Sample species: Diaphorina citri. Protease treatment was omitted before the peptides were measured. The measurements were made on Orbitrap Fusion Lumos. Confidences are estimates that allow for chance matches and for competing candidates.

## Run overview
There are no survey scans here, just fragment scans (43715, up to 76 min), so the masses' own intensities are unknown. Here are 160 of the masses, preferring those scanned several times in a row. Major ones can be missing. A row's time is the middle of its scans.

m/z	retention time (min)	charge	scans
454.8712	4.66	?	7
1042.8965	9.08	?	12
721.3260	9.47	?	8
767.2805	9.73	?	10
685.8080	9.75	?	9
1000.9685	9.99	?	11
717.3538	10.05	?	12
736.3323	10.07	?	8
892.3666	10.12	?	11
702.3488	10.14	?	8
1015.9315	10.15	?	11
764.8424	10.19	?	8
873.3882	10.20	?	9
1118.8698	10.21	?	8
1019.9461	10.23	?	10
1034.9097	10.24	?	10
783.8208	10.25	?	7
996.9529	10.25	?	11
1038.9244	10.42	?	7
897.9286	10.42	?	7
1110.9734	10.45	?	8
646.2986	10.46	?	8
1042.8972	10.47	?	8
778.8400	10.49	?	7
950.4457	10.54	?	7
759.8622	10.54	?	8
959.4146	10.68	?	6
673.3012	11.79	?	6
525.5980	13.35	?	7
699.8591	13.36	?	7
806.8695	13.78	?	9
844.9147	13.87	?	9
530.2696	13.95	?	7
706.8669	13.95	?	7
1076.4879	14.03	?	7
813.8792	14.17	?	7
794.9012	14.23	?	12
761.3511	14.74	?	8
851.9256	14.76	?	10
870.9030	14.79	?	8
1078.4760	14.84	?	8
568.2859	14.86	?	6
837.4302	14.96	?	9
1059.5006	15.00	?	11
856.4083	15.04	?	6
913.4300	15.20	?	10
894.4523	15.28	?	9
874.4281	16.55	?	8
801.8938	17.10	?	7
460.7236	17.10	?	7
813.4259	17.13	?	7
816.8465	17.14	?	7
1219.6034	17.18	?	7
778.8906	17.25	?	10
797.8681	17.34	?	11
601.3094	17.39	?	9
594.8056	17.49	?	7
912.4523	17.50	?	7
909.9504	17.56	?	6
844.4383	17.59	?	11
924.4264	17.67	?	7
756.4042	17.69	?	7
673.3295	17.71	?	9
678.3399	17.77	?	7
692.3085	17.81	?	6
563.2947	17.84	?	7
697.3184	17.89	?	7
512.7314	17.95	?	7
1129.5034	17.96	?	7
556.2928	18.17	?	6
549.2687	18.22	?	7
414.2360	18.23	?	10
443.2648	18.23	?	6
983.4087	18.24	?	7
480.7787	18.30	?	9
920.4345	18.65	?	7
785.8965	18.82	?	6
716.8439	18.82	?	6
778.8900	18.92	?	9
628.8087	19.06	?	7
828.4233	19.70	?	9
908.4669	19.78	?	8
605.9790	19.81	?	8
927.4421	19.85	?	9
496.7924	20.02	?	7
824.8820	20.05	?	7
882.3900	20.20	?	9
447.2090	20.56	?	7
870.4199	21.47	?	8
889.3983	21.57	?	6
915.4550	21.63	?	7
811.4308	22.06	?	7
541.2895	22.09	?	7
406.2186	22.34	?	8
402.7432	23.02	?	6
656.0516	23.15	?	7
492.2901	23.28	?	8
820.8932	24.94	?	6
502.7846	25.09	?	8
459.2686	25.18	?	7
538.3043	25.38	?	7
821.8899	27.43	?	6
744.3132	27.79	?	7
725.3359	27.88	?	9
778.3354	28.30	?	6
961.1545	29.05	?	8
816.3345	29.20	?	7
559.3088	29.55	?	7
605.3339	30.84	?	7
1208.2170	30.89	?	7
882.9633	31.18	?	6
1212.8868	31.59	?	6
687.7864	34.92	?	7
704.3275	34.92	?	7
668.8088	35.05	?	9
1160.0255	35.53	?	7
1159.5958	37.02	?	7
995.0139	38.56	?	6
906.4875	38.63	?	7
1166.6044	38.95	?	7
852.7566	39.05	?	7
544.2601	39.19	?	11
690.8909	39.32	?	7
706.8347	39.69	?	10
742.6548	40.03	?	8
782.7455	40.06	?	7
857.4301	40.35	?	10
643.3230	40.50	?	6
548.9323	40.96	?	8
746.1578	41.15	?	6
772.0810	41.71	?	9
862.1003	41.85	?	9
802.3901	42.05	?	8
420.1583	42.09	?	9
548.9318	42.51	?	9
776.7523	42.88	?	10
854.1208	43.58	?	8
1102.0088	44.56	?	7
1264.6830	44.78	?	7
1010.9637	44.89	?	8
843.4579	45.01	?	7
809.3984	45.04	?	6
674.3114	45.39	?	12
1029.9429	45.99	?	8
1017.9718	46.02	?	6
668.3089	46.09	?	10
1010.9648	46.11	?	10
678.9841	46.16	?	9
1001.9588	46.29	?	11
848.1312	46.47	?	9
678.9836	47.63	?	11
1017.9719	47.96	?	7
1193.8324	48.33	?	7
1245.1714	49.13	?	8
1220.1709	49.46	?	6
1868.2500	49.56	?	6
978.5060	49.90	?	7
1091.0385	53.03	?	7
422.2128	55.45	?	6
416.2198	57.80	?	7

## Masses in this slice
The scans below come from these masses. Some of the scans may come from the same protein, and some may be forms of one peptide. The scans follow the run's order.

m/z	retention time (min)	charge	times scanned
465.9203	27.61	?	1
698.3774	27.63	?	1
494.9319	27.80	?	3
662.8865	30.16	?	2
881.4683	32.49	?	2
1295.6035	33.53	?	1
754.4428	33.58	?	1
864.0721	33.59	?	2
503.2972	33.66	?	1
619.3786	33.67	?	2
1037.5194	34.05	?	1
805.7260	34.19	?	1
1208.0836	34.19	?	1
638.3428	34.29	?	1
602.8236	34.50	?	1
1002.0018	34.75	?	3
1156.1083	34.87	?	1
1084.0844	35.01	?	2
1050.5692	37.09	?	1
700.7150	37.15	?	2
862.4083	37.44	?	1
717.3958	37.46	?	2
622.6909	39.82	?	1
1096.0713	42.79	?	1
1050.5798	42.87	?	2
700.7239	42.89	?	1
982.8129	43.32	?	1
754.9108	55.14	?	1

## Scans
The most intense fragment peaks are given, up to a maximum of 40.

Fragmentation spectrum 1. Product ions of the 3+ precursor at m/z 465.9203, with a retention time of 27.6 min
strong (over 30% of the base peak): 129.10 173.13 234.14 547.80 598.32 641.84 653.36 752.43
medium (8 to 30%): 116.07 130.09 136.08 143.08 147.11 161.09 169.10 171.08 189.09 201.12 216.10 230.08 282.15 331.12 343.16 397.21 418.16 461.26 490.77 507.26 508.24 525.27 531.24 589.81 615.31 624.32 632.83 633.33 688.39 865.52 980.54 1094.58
Ranking:
1. LSTNDLVKQYSK | 0.99
Protein: Citrate synthase (LOC103505689, A0A1S3CUV0)
Assigned peaks: [(129.10, "y1-H2O"), (130.09, "y1-NH3"), (136.08, "immonium Y"), (147.11, "y1"), (161.09, "int. ST-CO"), (171.08, "int. ST-H2O"), (173.13, "a2"), (189.09, "int. ST"), (201.12, "b2"), (216.10, "int. TN"), (230.08, "int. ND"), (234.14, "y2"), (331.12, "int. TND"), (343.16, "int. NDL"), (397.21, "y3"), (418.16, "int. STND"), (490.77, "y8^2+"), (507.26, "y4-H2O"), (508.24, "y4-NH3"), (525.27, "y4"), (531.24, "b5"), (547.80, "y9^2+"), (589.81, "y10-NH3^2+"), (598.32, "y10^2+"), (632.83, "y11-H2O^2+"), (633.33, "y11-NH3^2+"), (641.84, "y11^2+"), (653.36, "y5"), (752.43, "y6"), (865.52, "y7"), (980.54, "y8"), (1094.58, "y9")]

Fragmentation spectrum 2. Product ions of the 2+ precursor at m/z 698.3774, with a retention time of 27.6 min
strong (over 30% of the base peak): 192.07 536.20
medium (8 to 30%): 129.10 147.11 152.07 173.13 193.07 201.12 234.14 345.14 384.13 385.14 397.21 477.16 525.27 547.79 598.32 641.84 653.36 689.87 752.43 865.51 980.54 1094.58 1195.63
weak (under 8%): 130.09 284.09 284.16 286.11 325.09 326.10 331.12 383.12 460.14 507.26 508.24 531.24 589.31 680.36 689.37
The same neutral mass as scan 1, at another charge and at about the same time. Recurring here: scan 1's y5, y6, y7, y8, y9, y9^2+, y10^2+ and y11^2+.
Ranking:
1. LSTNDLVKQYSK | 0.99
Protein: Citrate synthase (LOC103505689, A0A1S3CUV0)
Assigned peaks: [(129.10, "y1-H2O"), (130.09, "y1-NH3"), (147.11, "y1"), (173.13, "a2"), (201.12, "b2"), (234.14, "y2"), (284.16, "b3-H2O"), (331.12, "int. TND"), (397.21, "y3"), (507.26, "y4-H2O"), (508.24, "y4-NH3"), (525.27, "y4"), (531.24, "b5"), (547.79, "y9^2+"), (589.31, "y10-H2O^2+"), (598.32, "y10^2+"), (641.84, "y11^2+"), (653.36, "y5"), (689.37, "precursor-H2O^2+"), (689.87, "precursor-NH3^2+"), (752.43, "y6"), (865.51, "y7"), (980.54, "y8"), (1094.58, "y9"), (1195.63, "y10")]

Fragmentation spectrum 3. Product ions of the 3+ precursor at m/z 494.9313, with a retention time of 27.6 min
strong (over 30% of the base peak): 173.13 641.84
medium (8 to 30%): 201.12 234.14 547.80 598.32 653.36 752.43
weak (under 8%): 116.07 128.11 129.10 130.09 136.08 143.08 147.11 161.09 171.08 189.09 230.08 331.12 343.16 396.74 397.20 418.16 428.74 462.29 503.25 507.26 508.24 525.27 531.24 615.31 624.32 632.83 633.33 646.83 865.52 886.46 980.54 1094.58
Relative to scan 2, this peptide measures about 87.03 Da heavier. Shared peaks include that scan's y5, y6, y7, y8, y9, y9^2+, y10^2+ and y11^2+.
Ranking:
1. SLSTNDLVKQYSK | 0.99
Protein: Citrate synthase (LOC103505689, A0A1S3CUV0)
Assigned peaks: [(129.10, "y1-H2O"), (130.09, "y1-NH3"), (136.08, "immonium Y"), (147.11, "y1"), (161.09, "int. ST-CO"), (171.08, "int. ST-H2O"), (173.13, "a2"), (189.09, "int. ST"), (201.12, "b2"), (230.08, "int. ND"), (234.14, "y2"), (331.12, "int. TND"), (343.16, "int. NDL"), (397.20, "y3"), (418.16, "int. STND"), (503.25, "b5"), (507.26, "y4-H2O"), (508.24, "y4-NH3"), (525.27, "y4"), (547.80, "y9^2+"), (598.32, "y10^2+"), (632.83, "y11-H2O^2+"), (633.33, "y11-NH3^2+"), (641.84, "y11^2+"), (653.36, "y5"), (752.43, "y6"), (865.52, "y7"), (980.54, "y8"), (1094.58, "y9")]

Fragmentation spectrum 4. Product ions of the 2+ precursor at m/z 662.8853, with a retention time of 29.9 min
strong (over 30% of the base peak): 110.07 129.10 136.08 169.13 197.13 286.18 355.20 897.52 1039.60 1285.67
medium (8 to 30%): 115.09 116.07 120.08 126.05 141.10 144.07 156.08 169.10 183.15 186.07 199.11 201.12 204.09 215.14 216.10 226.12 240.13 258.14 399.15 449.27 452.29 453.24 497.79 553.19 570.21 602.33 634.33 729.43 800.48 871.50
Ranking:
1. AAPVVKAYAPAPVA | 0.75
Protein: Cuticle protein 7-like (LOC103519424, A0A1S3DIR9), if the peptide is right
Assigned peaks: [(115.09, "a2"), (136.08, "immonium Y"), (240.13, "b3"), (286.18, "y3"), (800.48, "b8"), (871.50, "b9"), (1039.60, "b11")]

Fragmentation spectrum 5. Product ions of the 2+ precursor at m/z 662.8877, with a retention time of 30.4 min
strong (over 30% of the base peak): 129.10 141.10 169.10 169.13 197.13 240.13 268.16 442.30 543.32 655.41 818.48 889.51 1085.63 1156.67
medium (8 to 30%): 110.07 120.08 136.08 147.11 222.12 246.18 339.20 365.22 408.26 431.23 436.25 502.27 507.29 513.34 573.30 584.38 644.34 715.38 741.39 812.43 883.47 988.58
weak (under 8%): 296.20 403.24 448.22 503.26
Ranking:
1. APAPVAYAAAPVVK | 0.99
Protein: Cuticle protein 7-like (LOC103519424, A0A1S3DIR9)
Assigned peaks: [(129.10, "y1-H2O"), (136.08, "immonium Y"), (141.10, "a2"), (147.11, "y1"), (169.10, "b2"), (169.13, "int. PV-CO"), (197.13, "int. PV"), (222.12, "b3-H2O"), (240.13, "b3"), (246.18, "y2"), (268.16, "int. APV"), (296.20, "int. PVV"), (339.20, "int. APVA"), (365.22, "int. PAPV"), (408.26, "a5"), (431.23, "int. PVAY"), (436.25, "b5"), (442.30, "y4"), (502.27, "int. PVAYA"), (507.29, "b6"), (513.34, "y5"), (543.32, "y11^2+"), (573.30, "int. PVAYAA"), (584.38, "y6"), (655.41, "y7"), (741.39, "b8"), (812.43, "b9"), (818.48, "y8"), (883.47, "b10"), (889.51, "y9"), (988.58, "y10"), (1085.63, "y11"), (1156.67, "y12")]

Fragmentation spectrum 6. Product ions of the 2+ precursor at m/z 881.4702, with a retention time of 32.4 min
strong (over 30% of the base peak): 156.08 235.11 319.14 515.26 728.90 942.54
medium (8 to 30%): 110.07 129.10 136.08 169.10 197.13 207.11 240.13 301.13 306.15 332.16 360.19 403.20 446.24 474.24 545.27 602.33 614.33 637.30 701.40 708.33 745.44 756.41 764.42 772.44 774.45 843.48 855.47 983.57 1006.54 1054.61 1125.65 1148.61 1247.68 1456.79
Ranking:
1. AYAPAYAAKVAAVPVYH | 0.99
Protein: Cuticle protein 7-like (LOC103519424, A0A1S3DIR9)
Assigned peaks: [(110.07, "immonium H"), (136.08, "immonium Y"), (156.08, "y1"), (169.10, "int. AP"), (197.13, "int. VP"), (207.11, "a2"), (235.11, "b2"), (240.13, "int. APA"), (301.13, "y2-H2O"), (306.15, "b3"), (319.14, "y2"), (332.16, "int. YAP"), (360.19, "int. PVY"), (403.20, "b4"), (446.24, "a5"), (474.24, "b5"), (515.26, "y4"), (602.33, "int. PAYAAK"), (614.33, "y5"), (637.30, "b6"), (708.33, "b7"), (728.90, "y14^2+"), (756.41, "y7"), (764.42, "y15^2+"), (855.47, "y8"), (983.57, "y9"), (1006.54, "b10"), (1054.61, "y10"), (1125.65, "y11"), (1148.61, "b12"), (1247.68, "b13"), (1456.79, "y14")]

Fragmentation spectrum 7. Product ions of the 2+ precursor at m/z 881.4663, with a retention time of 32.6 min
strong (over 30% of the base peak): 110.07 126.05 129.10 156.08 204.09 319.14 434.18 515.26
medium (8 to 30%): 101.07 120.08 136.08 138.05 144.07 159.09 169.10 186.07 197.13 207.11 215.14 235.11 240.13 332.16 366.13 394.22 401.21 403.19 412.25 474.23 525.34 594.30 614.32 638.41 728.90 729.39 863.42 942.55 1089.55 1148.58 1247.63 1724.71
Same precursor as scan 6 and at about the same time. Recurring here: that scan's b2, b4, b5, y1, y2, y4 and y14^2+.
Ranking:
1. AYAPAYAAKVAAVPVYH | 0.90
Protein: Cuticle protein 7-like (LOC103519424, A0A1S3DIR9)
Assigned peaks: [(110.07, "immonium H"), (136.08, "immonium Y"), (156.08, "y1"), (207.11, "a2"), (235.11, "b2"), (240.13, "int. APA"), (319.14, "y2"), (332.16, "int. YAP"), (403.19, "b4"), (474.23, "b5"), (515.26, "y4"), (728.90, "y14^2+")]

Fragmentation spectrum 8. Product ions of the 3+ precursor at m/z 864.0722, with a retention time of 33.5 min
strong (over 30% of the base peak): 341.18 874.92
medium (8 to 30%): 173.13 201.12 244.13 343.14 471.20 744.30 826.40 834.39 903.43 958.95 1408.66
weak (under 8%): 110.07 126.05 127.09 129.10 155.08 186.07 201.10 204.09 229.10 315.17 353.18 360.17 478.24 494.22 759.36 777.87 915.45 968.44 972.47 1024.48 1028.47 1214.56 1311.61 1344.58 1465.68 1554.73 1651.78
Ranking:
1. SLNPMNQGPPPIGQMGHPMQHPPQ | 0.99
Protein: Hepatocyte growth factor-regulated tyrosine kinase substrate (LOC103509025, A0A3Q0ISM2)
Assigned peaks: [(110.07, "immonium H"), (127.09, "int. GP-CO"), (155.08, "int. GP"), (173.13, "a2"), (201.10, "int. PM-CO"), (201.12, "b2"), (229.10, "int. PM"), (244.13, "y2"), (315.17, "b3"), (341.18, "y3"), (343.14, "int. NPM"), (471.20, "int. PMNQ"), (478.24, "y4"), (759.36, "y21^3+"), (777.87, "y14^2+"), (826.40, "y15^2+"), (834.39, "y7"), (874.92, "y16^2+"), (903.43, "y17^2+"), (958.95, "y18-NH3^2+"), (1024.48, "y19^2+"), (1028.47, "y9"), (1344.58, "y12"), (1554.73, "y14"), (1651.78, "y15")]

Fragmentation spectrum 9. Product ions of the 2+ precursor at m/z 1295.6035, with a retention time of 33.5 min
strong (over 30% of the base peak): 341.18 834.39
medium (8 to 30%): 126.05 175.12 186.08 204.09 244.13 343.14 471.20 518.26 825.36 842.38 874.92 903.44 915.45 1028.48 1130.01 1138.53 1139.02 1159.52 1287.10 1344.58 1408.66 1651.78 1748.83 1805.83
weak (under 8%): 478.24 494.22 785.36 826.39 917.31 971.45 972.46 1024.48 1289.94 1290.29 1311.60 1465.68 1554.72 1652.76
The same neutral mass as scan 8, at another charge and at about the same time. The peaks in common include scan 8's y9, y12, y14, y15, y15^2+, y16^2+, y17^2+ and y19^2+.
Ranking:
1. SLNPMNQGPPPIGQMGHPMQHPPQ | 0.99
Protein: Hepatocyte growth factor-regulated tyrosine kinase substrate (LOC103509025, A0A3Q0ISM2)
Assigned peaks: [(244.13, "y2"), (341.18, "y3"), (343.14, "int. NPM"), (478.24, "y4"), (494.22, "int. HPMQ"), (785.36, "b7"), (825.36, "b8-NH3"), (826.39, "y15^2+"), (834.39, "y7"), (842.38, "b8"), (874.92, "y16^2+"), (903.44, "y17^2+"), (971.45, "y8"), (1024.48, "y19^2+"), (1028.48, "y9"), (1130.01, "y21-NH3^2+"), (1138.53, "y21^2+"), (1159.52, "y10"), (1287.10, "precursor-NH3^2+"), (1344.58, "y12"), (1554.72, "y14"), (1651.78, "y15"), (1748.83, "y16"), (1805.83, "y17")]

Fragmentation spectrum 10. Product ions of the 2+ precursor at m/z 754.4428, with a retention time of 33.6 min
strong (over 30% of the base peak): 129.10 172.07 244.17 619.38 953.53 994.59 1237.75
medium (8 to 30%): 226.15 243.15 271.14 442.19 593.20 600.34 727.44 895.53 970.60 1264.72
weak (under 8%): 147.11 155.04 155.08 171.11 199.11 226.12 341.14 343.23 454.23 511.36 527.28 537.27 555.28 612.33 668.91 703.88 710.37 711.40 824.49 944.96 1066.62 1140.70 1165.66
Ranking:
1. GNVPGLSEKVLAVPK | 0.99
Protein: Uncharacterized protein LOC113472191 isoform X1 (LOC113472191, A0A3Q0JGY9)
Assigned peaks: [(129.10, "y1-H2O"), (147.11, "y1"), (155.04, "b2-NH3"), (155.08, "int. PG"), (171.11, "int. GL"), (172.07, "b2"), (226.15, "y2-H2O"), (243.15, "a3"), (244.17, "y2"), (271.14, "b3"), (343.23, "y3"), (612.33, "int. PGLSEK"), (619.38, "y12^2+"), (668.91, "y13^2+"), (970.60, "y9"), (1140.70, "y11"), (1165.66, "b12"), (1237.75, "y12"), (1264.72, "b13")]

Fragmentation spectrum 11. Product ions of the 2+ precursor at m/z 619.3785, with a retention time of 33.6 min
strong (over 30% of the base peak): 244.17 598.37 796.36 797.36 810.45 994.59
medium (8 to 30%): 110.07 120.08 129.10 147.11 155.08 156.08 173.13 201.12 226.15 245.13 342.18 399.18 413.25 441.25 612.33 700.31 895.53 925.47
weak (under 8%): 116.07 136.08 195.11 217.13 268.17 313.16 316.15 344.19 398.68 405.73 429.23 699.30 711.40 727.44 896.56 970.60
Against scan 10, this peptide measures about 270.13 Da lighter. Recurring here: that scan's y1, y2 and y9. Shifted by that mass: that scan's b12 to 895.53 (b9 here), b13 to 994.59 (b10 here).
Ranking:
1. PGLSEKVLAVPK | 0.99
Protein: Uncharacterized protein LOC113472191 isoform X1 (LOC113472191, A0A3Q0JGY9)
Assigned peaks: [(129.10, "y1-H2O"), (147.11, "y1"), (155.08, "b2"), (226.15, "y2-H2O"), (244.17, "y2"), (268.17, "b3"), (612.33, "b6"), (711.40, "b7"), (895.53, "b9"), (970.60, "y9"), (994.59, "b10")]

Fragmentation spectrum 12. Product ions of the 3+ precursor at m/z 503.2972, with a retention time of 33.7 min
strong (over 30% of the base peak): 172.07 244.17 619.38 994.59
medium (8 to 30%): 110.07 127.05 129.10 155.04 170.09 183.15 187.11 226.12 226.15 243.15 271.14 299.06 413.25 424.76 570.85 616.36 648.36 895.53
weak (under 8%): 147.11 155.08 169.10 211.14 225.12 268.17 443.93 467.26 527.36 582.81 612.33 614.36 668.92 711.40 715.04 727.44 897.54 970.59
Same neutral mass as scan 10, at another charge and at about the same time. The peaks in common include that scan's b2, b3, y1, y2, y9, y12^2+ and y13^2+.
Ranking:
1. GNVPGLSEKVLAVPK | 0.99
Protein: Uncharacterized protein LOC113472191 isoform X1 (LOC113472191, A0A3Q0JGY9)
Assigned peaks: [(129.10, "y1-H2O"), (147.11, "y1"), (155.04, "b2-NH3"), (155.08, "int. PG"), (172.07, "b2"), (226.15, "y2-H2O"), (243.15, "a3"), (244.17, "y2"), (268.17, "int. PGL"), (271.14, "b3"), (413.25, "y12^3+"), (527.36, "y5"), (570.85, "y11^2+"), (612.33, "int. PGLSEK"), (619.38, "y12^2+"), (668.92, "y13^2+"), (970.59, "y9")]

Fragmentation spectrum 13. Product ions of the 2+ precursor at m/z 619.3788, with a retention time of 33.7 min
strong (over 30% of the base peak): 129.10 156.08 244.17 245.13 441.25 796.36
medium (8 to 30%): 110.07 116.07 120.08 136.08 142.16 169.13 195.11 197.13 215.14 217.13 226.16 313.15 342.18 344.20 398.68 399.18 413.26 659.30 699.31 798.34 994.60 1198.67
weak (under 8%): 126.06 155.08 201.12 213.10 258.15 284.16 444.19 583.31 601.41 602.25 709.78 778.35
Same precursor as scan 11 and at about the same time. Shared peaks include that scan's b2, b10 and y2.
Ranking:
1. PGLSEKVLAVPK | 0.60
Protein: Uncharacterized protein LOC113472191 isoform X1 (LOC113472191, A0A3Q0JGY9), if the peptide is right
Assigned peaks: [(129.10, "y1-H2O"), (155.08, "b2"), (226.16, "y2-H2O"), (244.17, "y2"), (994.60, "b10")]

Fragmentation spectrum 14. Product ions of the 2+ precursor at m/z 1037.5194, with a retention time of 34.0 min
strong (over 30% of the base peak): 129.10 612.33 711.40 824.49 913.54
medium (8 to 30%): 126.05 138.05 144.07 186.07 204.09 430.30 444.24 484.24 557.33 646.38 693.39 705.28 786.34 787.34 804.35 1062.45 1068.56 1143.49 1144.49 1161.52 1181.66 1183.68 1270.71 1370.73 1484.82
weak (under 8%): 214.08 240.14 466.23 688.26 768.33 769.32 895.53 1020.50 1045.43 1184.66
Ranking:
1. SSGSSGQNVSGNVPGLSEKVLA | 0.90
Protein: Uncharacterized protein LOC113472191 isoform X1 (LOC113472191, A0A3Q0JGY9)
Assigned peaks: [(214.08, "b3-H2O"), (430.30, "y4"), (444.24, "int. SEKV"), (484.24, "int. PGLSE"), (612.33, "int. PGLSEK"), (646.38, "y6"), (688.26, "b8-NH3"), (705.28, "b8"), (786.34, "b9-H2O"), (787.34, "b9-H2O isotope"), (804.35, "b9"), (895.53, "y9-H2O"), (913.54, "y9"), (1045.43, "b12-NH3"), (1062.45, "b12"), (1143.49, "b13-H2O"), (1144.49, "b13-NH3"), (1161.52, "b13"), (1183.68, "y12"), (1270.71, "y13")]

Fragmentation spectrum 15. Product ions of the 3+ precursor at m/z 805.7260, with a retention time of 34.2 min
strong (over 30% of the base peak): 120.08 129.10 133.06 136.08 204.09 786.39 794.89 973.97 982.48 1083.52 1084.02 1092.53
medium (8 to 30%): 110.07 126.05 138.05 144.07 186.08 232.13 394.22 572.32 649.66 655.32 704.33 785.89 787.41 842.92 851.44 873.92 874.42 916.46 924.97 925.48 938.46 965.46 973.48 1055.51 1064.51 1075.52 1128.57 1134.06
Ranking:
1. QDLHNINKARGEPDIFDYGVN | 0.90
Protein: Uncharacterized protein LOC103508016 (LOC103508016, A0A1S3CZ45)
Assigned peaks: [(110.07, "immonium H"), (120.08, "immonium F"), (133.06, "y1"), (136.08, "immonium Y"), (232.13, "y2"), (704.33, "b6-NH3"), (785.89, "b14-H2O^2+"), (786.39, "b14-NH3^2+"), (794.89, "b14^2+"), (842.92, "b15-NH3^2+"), (851.44, "b15^2+"), (916.46, "b16-NH3^2+"), (924.97, "b16^2+"), (925.48, "b16^2+ isotope"), (973.48, "b17-H2O^2+"), (973.97, "b17-NH3^2+"), (982.48, "b17^2+"), (1083.52, "b19-H2O^2+"), (1084.02, "b19-NH3^2+"), (1092.53, "b19^2+")]

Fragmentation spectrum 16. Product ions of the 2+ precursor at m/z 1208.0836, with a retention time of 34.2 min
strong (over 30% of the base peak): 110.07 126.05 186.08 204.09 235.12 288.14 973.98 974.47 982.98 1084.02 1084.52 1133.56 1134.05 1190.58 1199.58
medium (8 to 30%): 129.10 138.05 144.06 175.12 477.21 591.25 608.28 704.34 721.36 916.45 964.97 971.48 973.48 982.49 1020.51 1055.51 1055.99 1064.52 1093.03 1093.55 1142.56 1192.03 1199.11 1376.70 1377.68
Ranking:
1. QDLHNINKARGEPDIFDYGVN | 0.60
Protein: Uncharacterized protein LOC103508016 (LOC103508016, A0A1S3CZ45), if the peptide is right
Assigned peaks: [(110.07, "immonium H"), (477.21, "b4-NH3"), (591.25, "b5-NH3"), (608.28, "b5"), (704.34, "b6-NH3"), (721.36, "b6"), (916.45, "b16-NH3^2+"), (973.48, "b17-H2O^2+"), (973.98, "b17-NH3^2+"), (974.47, "b17-NH3^2+ isotope"), (982.49, "b17^2+"), (1055.51, "b18-NH3^2+"), (1084.02, "b19-NH3^2+"), (1084.52, "b19-NH3^2+ isotope"), (1133.56, "b20-NH3^2+"), (1199.58, "precursor-NH3^2+"), (1376.70, "b12")]

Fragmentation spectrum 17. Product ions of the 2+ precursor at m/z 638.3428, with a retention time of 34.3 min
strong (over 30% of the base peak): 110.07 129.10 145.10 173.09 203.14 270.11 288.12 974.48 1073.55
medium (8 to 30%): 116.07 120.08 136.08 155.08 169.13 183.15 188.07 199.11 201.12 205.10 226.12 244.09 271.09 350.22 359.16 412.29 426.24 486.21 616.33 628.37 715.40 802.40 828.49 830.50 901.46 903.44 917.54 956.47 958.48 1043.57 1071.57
Ranking:
1. ATDASTDLKAVLA | 0.99
Protein: Citrate synthase (LOC103505689, A0A1S3CUV0)
Assigned peaks: [(145.10, "a2"), (155.08, "b2-H2O"), (173.09, "b2"), (203.14, "y2"), (270.11, "b3-H2O"), (288.12, "b3"), (359.16, "b4"), (412.29, "int. LKAV"), (830.50, "y8"), (903.44, "b9"), (917.54, "y9"), (956.47, "b10-H2O"), (974.48, "b10"), (1073.55, "b11")]

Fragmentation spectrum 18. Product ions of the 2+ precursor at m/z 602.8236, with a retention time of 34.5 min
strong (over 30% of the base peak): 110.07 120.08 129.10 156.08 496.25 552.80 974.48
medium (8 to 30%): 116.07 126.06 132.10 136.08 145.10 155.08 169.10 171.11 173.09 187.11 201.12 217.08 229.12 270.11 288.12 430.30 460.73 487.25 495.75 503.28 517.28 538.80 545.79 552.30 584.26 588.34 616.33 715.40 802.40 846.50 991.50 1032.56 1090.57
Compared with scan 17, the neutral mass is about 71.04 Da lighter. Shared peaks include scan 17's b2, b3 and b10. Shifted by that mass: that scan's y2 to 132.10 (y1 here), y9 to 846.50 (y8 here).
Ranking:
1. ATDASTDLKAVL | 0.99
Protein: Citrate synthase (LOC103505689, A0A1S3CUV0)
Assigned peaks: [(132.10, "y1"), (145.10, "a2"), (155.08, "b2-H2O"), (173.09, "b2"), (270.11, "b3-H2O"), (288.12, "b3"), (430.30, "y4"), (846.50, "y8"), (974.48, "b10"), (1032.56, "y10")]

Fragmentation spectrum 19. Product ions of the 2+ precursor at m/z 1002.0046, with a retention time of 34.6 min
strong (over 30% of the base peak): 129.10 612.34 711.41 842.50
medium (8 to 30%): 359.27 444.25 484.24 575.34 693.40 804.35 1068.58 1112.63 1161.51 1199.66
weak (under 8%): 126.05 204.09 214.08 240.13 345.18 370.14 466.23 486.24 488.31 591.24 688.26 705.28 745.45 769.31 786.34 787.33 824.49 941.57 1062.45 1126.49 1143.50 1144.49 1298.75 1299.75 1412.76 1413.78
Compared with scan 14, this peptide measures about 71.03 Da lighter. Recurring here: that scan's b8, b9, b12 and b13. Shifted by that mass: scan 14's y4 to 359.27 (y3 here), y6 to 575.34 (y5 here), y9 to 842.50 (y8 here), y12 to 1112.63 (y11 here), y13 to 1199.66 (y12 here).
Ranking:
1. SSGSSGQNVSGNVPGLSEKVL | 0.99
Protein: Uncharacterized protein LOC113472191 isoform X1 (LOC113472191, A0A3Q0JGY9)
Assigned peaks: [(214.08, "b3-H2O"), (345.18, "int. SEK"), (359.27, "y3"), (444.25, "int. SEKV"), (484.24, "int. PGLSE"), (488.31, "y4"), (575.34, "y5"), (591.24, "b7"), (612.34, "int. PGLSEK"), (688.26, "b8-NH3"), (705.28, "b8"), (745.45, "y7"), (786.34, "b9-H2O"), (787.33, "b9-NH3"), (804.35, "b9"), (824.49, "y8-H2O"), (842.50, "y8"), (941.57, "y9"), (1062.45, "b12"), (1112.63, "y11"), (1143.50, "b13-H2O"), (1144.49, "b13-NH3"), (1161.51, "b13"), (1199.66, "y12"), (1298.75, "y13"), (1299.75, "y13 isotope")]

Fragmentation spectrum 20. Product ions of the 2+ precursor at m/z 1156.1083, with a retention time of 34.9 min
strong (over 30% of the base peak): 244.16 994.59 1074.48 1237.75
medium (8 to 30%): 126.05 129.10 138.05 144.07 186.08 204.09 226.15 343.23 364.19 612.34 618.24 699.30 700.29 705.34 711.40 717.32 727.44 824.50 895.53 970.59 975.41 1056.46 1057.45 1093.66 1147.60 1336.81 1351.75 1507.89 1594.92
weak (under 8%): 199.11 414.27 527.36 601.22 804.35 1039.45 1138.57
Compared with scan 10, this peptide measures about 803.33 Da heavier. Shared peaks include that scan's y2, y3, y9 and y12. Moved by the same mass: scan 10's b2 to 975.41 (b11 here), b3 to 1074.48 (b12 here).
Ranking:
1. SGSSGQNVSGNVPGLSEKVLAVPK | 0.90
Protein: Uncharacterized protein LOC113472191 isoform X1 (LOC113472191, A0A3Q0JGY9)
Assigned peaks: [(129.10, "y1-H2O"), (226.15, "y2-H2O"), (244.16, "y2"), (343.23, "y3"), (414.27, "y4"), (527.36, "y5"), (601.22, "b7-NH3"), (618.24, "b7"), (699.30, "b8-H2O"), (700.29, "b8-NH3"), (717.32, "b8"), (804.35, "b9"), (895.53, "y18-H2O^2+"), (970.59, "y9"), (975.41, "b11"), (1056.46, "b12-H2O"), (1057.45, "b12-NH3"), (1074.48, "b12"), (1147.60, "precursor-NH3^2+"), (1237.75, "y12"), (1336.81, "y13"), (1507.89, "y15"), (1594.92, "y16")]

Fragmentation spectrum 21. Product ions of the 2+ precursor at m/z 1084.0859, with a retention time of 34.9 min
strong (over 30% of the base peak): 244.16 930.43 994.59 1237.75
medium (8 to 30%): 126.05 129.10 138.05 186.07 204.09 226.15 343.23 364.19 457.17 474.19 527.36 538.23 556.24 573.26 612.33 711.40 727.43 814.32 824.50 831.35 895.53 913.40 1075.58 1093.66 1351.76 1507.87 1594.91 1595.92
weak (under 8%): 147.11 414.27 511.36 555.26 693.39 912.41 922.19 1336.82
Relative to scan 20, the neutral mass is about 144.04 Da lighter. Recurring here: that scan's y2, y3, y4, y5, y12, y13, y15 and y16. Shifted by that mass: that scan's b7 to 474.19 (b5 here), b8 to 573.26 (b6 here), b11 to 831.35 (b9 here), b12 to 930.43 (b10 here).
Ranking:
1. SSGQNVSGNVPGLSEKVLAVPK | 0.90
Protein: Uncharacterized protein LOC113472191 isoform X1 (LOC113472191, A0A3Q0JGY9)
Assigned peaks: [(129.10, "y1-H2O"), (147.11, "y1"), (226.15, "y2-H2O"), (244.16, "y2"), (343.23, "y3"), (414.27, "y4"), (457.17, "b5-NH3"), (474.19, "b5"), (527.36, "y5"), (555.26, "b6-H2O"), (556.24, "b6-NH3"), (573.26, "b6"), (612.33, "int. PGLSEK"), (814.32, "b9-NH3"), (831.35, "b9"), (912.41, "b10-H2O"), (913.40, "b10-NH3"), (930.43, "b10"), (1075.58, "precursor-NH3^2+"), (1237.75, "y12"), (1336.82, "y13"), (1507.87, "y15"), (1594.91, "y16"), (1595.92, "y16 isotope")]

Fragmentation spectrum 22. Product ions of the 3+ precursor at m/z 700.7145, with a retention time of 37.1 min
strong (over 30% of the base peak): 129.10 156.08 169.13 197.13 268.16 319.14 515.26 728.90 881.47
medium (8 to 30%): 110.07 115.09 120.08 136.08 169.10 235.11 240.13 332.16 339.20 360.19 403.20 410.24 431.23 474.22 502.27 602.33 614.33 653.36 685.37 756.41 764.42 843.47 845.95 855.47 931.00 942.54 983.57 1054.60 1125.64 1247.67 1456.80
Against scan 6, the neutral mass is about 338.20 Da heavier. Recurring here: scan 6's y7, y8, y9, y10, y11, y14, y14^2+ and y15^2+.
Ranking:
1. AAPVAYAPAYAAKVAAVPVYH | 0.99
Protein: Cuticle protein 7-like (LOC103519424, A0A1S3DIR9)
Assigned peaks: [(110.07, "immonium H"), (115.09, "a2"), (136.08, "immonium Y"), (156.08, "y1"), (169.10, "int. AP"), (169.13, "int. PV-CO"), (197.13, "int. PV"), (235.11, "int. AY"), (240.13, "b3"), (268.16, "int. APV"), (319.14, "y2"), (332.16, "int. YAP"), (339.20, "b4"), (360.19, "int. PVY"), (403.20, "int. AYAP"), (410.24, "b5"), (431.23, "int. PVAY"), (502.27, "int. PVAYA"), (515.26, "y4"), (602.33, "int. PAYAAK"), (614.33, "y5"), (653.36, "y19^3+"), (685.37, "y6"), (728.90, "y14^2+"), (756.41, "y7"), (764.42, "y15^2+"), (845.95, "y16^2+"), (855.47, "y8"), (881.47, "y17^2+"), (931.00, "y18^2+"), (983.57, "y9"), (1054.60, "y10"), (1125.64, "y11"), (1456.80, "y14")]

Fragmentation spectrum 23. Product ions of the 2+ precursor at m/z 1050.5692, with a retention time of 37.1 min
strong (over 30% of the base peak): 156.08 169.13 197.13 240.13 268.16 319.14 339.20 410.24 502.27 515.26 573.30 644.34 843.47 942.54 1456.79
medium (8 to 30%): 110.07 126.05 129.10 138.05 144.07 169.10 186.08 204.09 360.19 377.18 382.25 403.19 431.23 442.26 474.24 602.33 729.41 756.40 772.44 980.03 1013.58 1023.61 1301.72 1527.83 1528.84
Same neutral mass as scan 22, in a different charge state and at about the same time. The peaks in common include that scan's b3, b4, b5, y1, y2, y4, y7 and y14.
Ranking:
1. AAPVAYAPAYAAKVAAVPVYH | 0.90
Protein: Cuticle protein 7-like (LOC103519424, A0A1S3DIR9)
Assigned peaks: [(110.07, "immonium H"), (156.08, "y1"), (169.10, "int. AP"), (169.13, "int. PV-CO"), (197.13, "int. PV"), (240.13, "b3"), (268.16, "int. APV"), (319.14, "y2"), (339.20, "b4"), (360.19, "int. PVY"), (377.18, "int. AYAA"), (382.25, "a5"), (410.24, "b5"), (431.23, "int. PVAY"), (474.24, "int. PAYAA"), (502.27, "int. PVAYA"), (515.26, "y4"), (573.30, "b6"), (602.33, "int. PAYAAK"), (644.34, "b7"), (756.40, "y7"), (1456.79, "y14"), (1527.83, "y15"), (1528.84, "y15 isotope")]

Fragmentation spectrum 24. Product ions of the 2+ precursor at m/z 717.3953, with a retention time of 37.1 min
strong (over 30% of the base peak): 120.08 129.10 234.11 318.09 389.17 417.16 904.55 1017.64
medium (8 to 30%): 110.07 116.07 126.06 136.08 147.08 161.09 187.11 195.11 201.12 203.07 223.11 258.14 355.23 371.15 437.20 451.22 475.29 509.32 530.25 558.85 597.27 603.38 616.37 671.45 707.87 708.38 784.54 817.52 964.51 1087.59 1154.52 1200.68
Ranking:
1. SDDVLSTIKKISQ | 0.99
Protein: NADH dehydrogenase [ubiquinone] 1 alpha subcomplex subunit 2 (LOC103518365, A0A1S3DHA7)
Assigned peaks: [(147.08, "y1"), (201.12, "int. LS"), (203.07, "b2"), (234.11, "y2"), (318.09, "b3"), (389.17, "a4"), (417.16, "b4"), (475.29, "y4"), (509.32, "y9^2+"), (530.25, "b5"), (558.85, "y10^2+"), (603.38, "y5"), (616.37, "y11^2+"), (817.52, "y7"), (904.55, "y8"), (1017.64, "y9"), (1087.59, "b10"), (1200.68, "b11")]

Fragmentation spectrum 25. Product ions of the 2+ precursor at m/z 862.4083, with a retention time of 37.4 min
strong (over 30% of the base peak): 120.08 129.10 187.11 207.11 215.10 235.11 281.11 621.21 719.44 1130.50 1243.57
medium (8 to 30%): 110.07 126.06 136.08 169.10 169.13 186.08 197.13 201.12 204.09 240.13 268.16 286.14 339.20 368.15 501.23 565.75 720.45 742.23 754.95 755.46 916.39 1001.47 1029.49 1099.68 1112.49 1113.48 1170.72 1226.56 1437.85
Ranking:
1. DVKQEDNTAELISFD | 0.90
Protein: Hepatocyte growth factor-regulated tyrosine kinase substrate (LOC103509025, A0A3Q0ISM2)
Assigned peaks: [(120.08, "immonium F"), (187.11, "a2"), (215.10, "b2"), (281.11, "y2"), (368.15, "y3"), (501.23, "b9^2+"), (565.75, "b10^2+"), (1001.47, "b9"), (1112.49, "b10-H2O"), (1113.48, "b10-NH3"), (1130.50, "b10"), (1226.56, "b11-NH3"), (1243.57, "b11")]

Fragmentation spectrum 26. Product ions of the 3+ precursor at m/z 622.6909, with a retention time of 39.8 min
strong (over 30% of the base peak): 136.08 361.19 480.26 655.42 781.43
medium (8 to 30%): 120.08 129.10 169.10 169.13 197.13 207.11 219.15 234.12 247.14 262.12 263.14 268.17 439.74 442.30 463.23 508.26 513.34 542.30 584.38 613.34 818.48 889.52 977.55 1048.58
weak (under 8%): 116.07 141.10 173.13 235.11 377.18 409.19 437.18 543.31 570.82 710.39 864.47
Compared with scan 5, this peptide measures about 541.29 Da heavier. Shared peaks include that scan's b2, y4, y5, y6, y7, y8 and y9. Moved by the same mass: that scan's b3 to 781.43 (b8 here), b5 to 977.55 (b10 here), b6 to 1048.58 (b11 here).
Ranking:
1. APPLYAPAPVAYAAAPVVK | 0.98
Protein: Cuticle protein 7-like (LOC103519424, A0A1S3DIR9)
Assigned peaks: [(129.10, "y1-H2O"), (136.08, "immonium Y"), (141.10, "a2"), (169.10, "b2"), (169.13, "int. PV-CO"), (173.13, "y3^2+"), (197.13, "int. PV"), (207.11, "int. YA-CO"), (235.11, "int. YA"), (268.17, "int. APV"), (377.18, "int. AYAA"), (442.30, "y4"), (513.34, "y5"), (542.30, "b5"), (584.38, "y6"), (613.34, "b6"), (655.42, "y7"), (710.39, "b7"), (781.43, "b8"), (818.48, "y8"), (889.52, "y9"), (977.55, "b10"), (1048.58, "b11")]

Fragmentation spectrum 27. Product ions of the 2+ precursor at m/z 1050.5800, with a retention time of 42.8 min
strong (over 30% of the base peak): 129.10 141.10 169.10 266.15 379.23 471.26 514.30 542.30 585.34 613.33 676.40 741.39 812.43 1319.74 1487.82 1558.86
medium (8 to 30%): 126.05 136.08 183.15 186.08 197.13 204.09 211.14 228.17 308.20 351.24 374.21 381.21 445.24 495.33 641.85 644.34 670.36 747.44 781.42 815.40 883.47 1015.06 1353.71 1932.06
Relative to scan 26, the neutral mass is about 234.09 Da heavier. The peaks in common include that scan's b2, b5, b6 and b8. Shifted by that mass: that scan's y4 to 676.40 (y6 here), y5 to 747.44 (y7 here).
Ranking:
1. APPLYAPAPVAYAAAPVVKAY | 0.99
Protein: Cuticle protein 7-like (LOC103519424, A0A1S3DIR9)
Assigned peaks: [(136.08, "immonium Y"), (141.10, "a2"), (169.10, "b2"), (183.15, "int. PL-CO"), (197.13, "int. PV"), (211.14, "int. PL"), (228.17, "int. VK"), (266.15, "b3"), (308.20, "int. PPL"), (351.24, "a4"), (374.21, "int. PLY"), (379.23, "b4"), (381.21, "y3"), (445.24, "int. PLYA"), (471.26, "int. PPLY"), (495.33, "int. PVVKA"), (514.30, "a5"), (542.30, "b5"), (585.34, "a6"), (613.33, "b6"), (676.40, "y6"), (747.44, "y7"), (781.42, "b8"), (1015.06, "y20^2+"), (1319.74, "y13"), (1353.71, "b14"), (1487.82, "y15"), (1558.86, "y16"), (1932.06, "y19")]

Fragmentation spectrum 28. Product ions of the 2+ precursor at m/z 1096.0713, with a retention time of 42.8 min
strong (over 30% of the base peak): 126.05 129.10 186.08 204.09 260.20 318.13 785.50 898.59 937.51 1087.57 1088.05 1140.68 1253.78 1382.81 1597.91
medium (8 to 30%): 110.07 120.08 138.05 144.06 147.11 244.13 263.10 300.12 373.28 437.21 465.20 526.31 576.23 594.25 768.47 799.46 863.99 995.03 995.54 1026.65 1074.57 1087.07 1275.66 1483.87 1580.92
Ranking:
1. TTDFENTELNQIRQQLLK | 0.99
Protein: Uncharacterized protein LOC103514764 (LOC103514764, A0A3Q0J478)
Assigned peaks: [(120.08, "immonium F"), (129.10, "y1-H2O"), (147.11, "y1"), (260.20, "y2"), (263.10, "int. DF"), (300.12, "b3-H2O"), (318.13, "b3"), (373.28, "y3"), (437.21, "a4"), (465.20, "b4"), (526.31, "int. QIRQ"), (576.23, "b5-H2O"), (594.25, "b5"), (768.47, "y6-NH3"), (785.50, "y6"), (799.46, "y13^2+"), (863.99, "y14^2+"), (898.59, "y7"), (937.51, "y15^2+"), (995.03, "y16^2+"), (1026.65, "y8"), (1087.07, "precursor-H2O^2+"), (1087.57, "precursor-NH3^2+"), (1140.68, "y9"), (1253.78, "y10"), (1382.81, "y11"), (1483.87, "y12"), (1597.91, "y13")]

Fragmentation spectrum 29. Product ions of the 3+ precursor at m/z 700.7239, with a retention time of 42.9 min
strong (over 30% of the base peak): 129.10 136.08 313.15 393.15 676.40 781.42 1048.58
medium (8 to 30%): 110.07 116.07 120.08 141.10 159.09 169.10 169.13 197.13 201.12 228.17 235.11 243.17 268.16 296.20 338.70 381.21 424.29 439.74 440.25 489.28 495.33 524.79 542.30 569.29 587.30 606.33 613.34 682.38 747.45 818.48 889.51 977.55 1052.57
Same neutral mass as scan 27, in a different charge state and at about the same time. Recurring here: that scan's b2, b5, b6, b8, y3, y6 and y7.
Ranking:
1. APPLYAPAPVAYAAAPVVKAY | 0.99
Protein: Cuticle protein 7-like (LOC103519424, A0A1S3DIR9)
Assigned peaks: [(136.08, "immonium Y"), (141.10, "a2"), (169.10, "b2"), (169.13, "int. PV-CO"), (197.13, "int. PV"), (228.17, "int. VK"), (235.11, "y2-H2O"), (268.16, "int. APV"), (296.20, "int. PVV"), (338.70, "y6^2+"), (381.21, "y3"), (424.29, "int. PVVK"), (495.33, "int. PVVKA"), (542.30, "b5"), (613.34, "b6"), (676.40, "y6"), (747.45, "y7"), (781.42, "b8"), (818.48, "y8"), (889.51, "y9"), (977.55, "b10"), (1048.58, "b11"), (1052.57, "y10")]

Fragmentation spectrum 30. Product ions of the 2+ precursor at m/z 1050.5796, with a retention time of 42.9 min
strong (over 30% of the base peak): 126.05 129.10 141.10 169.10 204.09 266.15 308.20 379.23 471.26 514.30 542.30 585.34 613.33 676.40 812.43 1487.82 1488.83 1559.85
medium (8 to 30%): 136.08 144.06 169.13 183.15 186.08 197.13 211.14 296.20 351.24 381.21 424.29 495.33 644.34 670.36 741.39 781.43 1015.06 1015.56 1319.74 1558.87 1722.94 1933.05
Same precursor as scan 27 and at about the same time. The peaks in common include that scan's b6, b8, y3, y6, y13, y15, y16 and y20^2+.
Ranking:
1. APPLYAPAPVAYAAAPVVKAY | 0.90
Protein: Cuticle protein 7-like (LOC103519424, A0A1S3DIR9)
Assigned peaks: [(136.08, "immonium Y"), (141.10, "a2"), (169.10, "b2"), (169.13, "int. PV-CO"), (183.15, "int. PL-CO"), (197.13, "int. PV"), (211.14, "int. PL"), (266.15, "b3"), (296.20, "int. PVV"), (308.20, "int. PPL"), (351.24, "a4"), (379.23, "b4"), (381.21, "y3"), (424.29, "int. PVVK"), (471.26, "int. PPLY"), (495.33, "int. PVVKA"), (514.30, "a5"), (542.30, "b5"), (585.34, "a6"), (613.33, "b6"), (676.40, "y6"), (781.43, "b8"), (1015.06, "y20^2+"), (1015.56, "y20^2+ isotope"), (1319.74, "y13"), (1487.82, "y15"), (1488.83, "y15 isotope"), (1558.87, "y16")]

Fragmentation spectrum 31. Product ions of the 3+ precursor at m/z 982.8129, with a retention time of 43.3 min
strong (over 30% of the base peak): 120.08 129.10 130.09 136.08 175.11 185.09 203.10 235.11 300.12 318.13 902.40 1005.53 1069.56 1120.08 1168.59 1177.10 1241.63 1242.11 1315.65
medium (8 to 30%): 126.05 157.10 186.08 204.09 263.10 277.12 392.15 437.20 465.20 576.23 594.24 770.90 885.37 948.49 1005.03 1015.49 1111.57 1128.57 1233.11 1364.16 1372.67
Relative to scan 28, the neutral mass is about 755.29 Da heavier. The peaks in common include scan 28's b3, b4 and b5. Moved by the same mass, divided by the ion's charge: scan 28's y1 to 902.40 (y7 here), y2 to 1015.49 (y8 here), y3 to 1128.57 (y9 here), y13^2+ to 1177.10 (y19^2+ here), y14^2+ to 1241.63 (y20^2+ here).
Ranking:
1. TTDFENTELNQIRQQLLKSNYNNY | 0.99
Protein: Uncharacterized protein LOC103514764 (LOC103514764, A0A3Q0J478)
Assigned peaks: [(120.08, "immonium F"), (136.08, "immonium Y"), (175.11, "a2"), (185.09, "b2-H2O"), (203.10, "b2"), (235.11, "int. DF-CO"), (263.10, "int. DF"), (277.12, "int. FE"), (300.12, "b3-H2O"), (318.13, "b3"), (392.15, "int. DFE"), (437.20, "a4"), (465.20, "b4"), (576.23, "b5-H2O"), (594.24, "b5"), (770.90, "y12^2+"), (885.37, "y7-NH3"), (902.40, "y7"), (948.49, "y15^2+"), (1005.03, "y16^2+"), (1005.53, "y16^2+ isotope"), (1015.49, "y8"), (1069.56, "y17^2+"), (1111.57, "y18-NH3^2+"), (1120.08, "y18^2+"), (1128.57, "y9"), (1168.59, "y19-NH3^2+"), (1177.10, "y19^2+"), (1233.11, "y20-NH3^2+"), (1241.63, "y20^2+"), (1364.16, "y22-NH3^2+"), (1372.67, "y22^2+")]

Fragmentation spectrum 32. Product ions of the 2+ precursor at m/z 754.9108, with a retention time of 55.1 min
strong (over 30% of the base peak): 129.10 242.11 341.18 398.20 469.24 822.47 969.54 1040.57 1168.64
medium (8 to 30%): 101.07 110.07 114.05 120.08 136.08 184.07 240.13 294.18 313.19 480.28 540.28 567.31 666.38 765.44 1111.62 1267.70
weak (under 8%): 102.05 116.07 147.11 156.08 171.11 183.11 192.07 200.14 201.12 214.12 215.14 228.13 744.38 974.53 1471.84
Ranking:
1. [Acetyl]-AQVGAAFGVVSSVFK | 0.99
Protein: Bax inhibitor 1 (LOC103508817, A0A1S4EB21)
Assigned peaks: [(101.07, "immonium Q"), (114.05, "b1"), (120.08, "immonium F"), (129.10, "y1-H2O"), (147.11, "y1"), (200.14, "int. QV-CO"), (214.12, "a2"), (228.13, "int. QV"), (242.11, "b2"), (294.18, "y2"), (313.19, "a3"), (341.18, "b3"), (398.20, "b4"), (469.24, "b5"), (480.28, "y4"), (540.28, "b6"), (567.31, "y5"), (666.38, "y6"), (765.44, "y7"), (822.47, "y8"), (969.54, "y9"), (1040.57, "y10"), (1111.62, "y11"), (1168.64, "y12"), (1267.70, "y13")]

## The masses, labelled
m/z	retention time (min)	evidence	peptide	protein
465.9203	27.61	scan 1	LSTNDLVKQYSK	Citrate synthase (A0A1S3CUV0)
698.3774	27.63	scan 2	LSTNDLVKQYSK	Citrate synthase (A0A1S3CUV0)
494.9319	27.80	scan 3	SLSTNDLVKQYSK	Citrate synthase (A0A1S3CUV0)
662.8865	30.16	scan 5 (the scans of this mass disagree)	APAPVAYAAAPVVK	Cuticle protein 7-like (A0A1S3DIR9)
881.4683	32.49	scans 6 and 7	AYAPAYAAKVAAVPVYH	Cuticle protein 7-like (A0A1S3DIR9)
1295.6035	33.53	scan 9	SLNPMNQGPPPIGQMGHPMQHPPQ	Hepatocyte growth factor-regulated tyrosine kinase substrate (A0A3Q0ISM2)
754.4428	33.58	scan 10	GNVPGLSEKVLAVPK	Uncharacterized protein LOC113472191 isoform X1 (A0A3Q0JGY9)
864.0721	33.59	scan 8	SLNPMNQGPPPIGQMGHPMQHPPQ	Hepatocyte growth factor-regulated tyrosine kinase substrate (A0A3Q0ISM2)
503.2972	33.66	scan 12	GNVPGLSEKVLAVPK	Uncharacterized protein LOC113472191 isoform X1 (A0A3Q0JGY9)
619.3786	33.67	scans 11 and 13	PGLSEKVLAVPK	Uncharacterized protein LOC113472191 isoform X1 (A0A3Q0JGY9)
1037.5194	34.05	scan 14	SSGSSGQNVSGNVPGLSEKVLA	Uncharacterized protein LOC113472191 isoform X1 (A0A3Q0JGY9)
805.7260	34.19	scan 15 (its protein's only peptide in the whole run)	QDLHNINKARGEPDIFDYGVN	Uncharacterized protein LOC103508016 (A0A1S3CZ45) (rests on one peptide)
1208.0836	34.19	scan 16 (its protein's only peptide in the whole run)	QDLHNINKARGEPDIFDYGVN (uncertain)	Uncharacterized protein LOC103508016 (A0A1S3CZ45), if the peptide is right (rests on one peptide)
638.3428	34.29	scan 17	ATDASTDLKAVLA	Citrate synthase (A0A1S3CUV0)
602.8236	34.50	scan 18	ATDASTDLKAVL	Citrate synthase (A0A1S3CUV0)
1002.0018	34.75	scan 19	SSGSSGQNVSGNVPGLSEKVL	Uncharacterized protein LOC113472191 isoform X1 (A0A3Q0JGY9)
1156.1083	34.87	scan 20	SGSSGQNVSGNVPGLSEKVLAVPK	Uncharacterized protein LOC113472191 isoform X1 (A0A3Q0JGY9)
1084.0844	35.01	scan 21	SSGQNVSGNVPGLSEKVLAVPK	Uncharacterized protein LOC113472191 isoform X1 (A0A3Q0JGY9)
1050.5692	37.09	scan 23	AAPVAYAPAYAAKVAAVPVYH	Cuticle protein 7-like (A0A1S3DIR9)
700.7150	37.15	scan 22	AAPVAYAPAYAAKVAAVPVYH	Cuticle protein 7-like (A0A1S3DIR9)
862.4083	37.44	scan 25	DVKQEDNTAELISFD	Hepatocyte growth factor-regulated tyrosine kinase substrate (A0A3Q0ISM2)
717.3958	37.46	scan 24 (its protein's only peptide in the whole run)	SDDVLSTIKKISQ	NADH dehydrogenase [ubiquinone] 1 alpha subcomplex subunit 2 (A0A1S3DHA7) (rests on one peptide)
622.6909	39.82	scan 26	APPLYAPAPVAYAAAPVVK	Cuticle protein 7-like (A0A1S3DIR9)
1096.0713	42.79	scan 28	TTDFENTELNQIRQQLLK	Uncharacterized protein LOC103514764 (A0A3Q0J478)
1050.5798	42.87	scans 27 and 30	APPLYAPAPVAYAAAPVVKAY	Cuticle protein 7-like (A0A1S3DIR9)
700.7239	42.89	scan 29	APPLYAPAPVAYAAAPVVKAY	Cuticle protein 7-like (A0A1S3DIR9)
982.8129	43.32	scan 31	TTDFENTELNQIRQQLLKSNYNNY	Uncharacterized protein LOC103514764 (A0A3Q0J478)
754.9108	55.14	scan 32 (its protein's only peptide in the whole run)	[Acetyl]-AQVGAAFGVVSSVFK	Bax inhibitor 1 (A0A1S4EB21) (rests on one peptide)

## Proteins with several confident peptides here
- Scans 1, 2, 3, 17 and 18: 4 peptides of Citrate synthase (LOC103505689, A0A1S3CUV0). These scans cover residues 25-37 and 451-463 of its 463 residues.
- Scans 5, 6, 7, 22, 23, 26, 27, 29 and 30: 5 peptides of Cuticle protein 7-like (LOC103519424, A0A1S3DIR9). These scans cover residues 19-39 and 173-193 of its 194 residues. Scan 4 may belong here too.
- Scans 8, 9 and 25: 2 peptides of Hepatocyte growth factor-regulated tyrosine kinase substrate (LOC103509025, A0A3Q0ISM2). These scans cover residues 376-399 and 511-525 of its 525 residues.
- Scans 10, 11, 12, 14, 19, 20 and 21: 6 peptides of Uncharacterized protein LOC113472191 isoform X1 (LOC113472191, A0A3Q0JGY9). These scans cover residues 25-49 of its 99 residues. Scan 13 may belong here too.
- Scans 28 and 31: 2 peptides of Uncharacterized protein LOC103514764 (LOC103514764, A0A3Q0J478). These scans cover residues 180-203 of its 603 residues.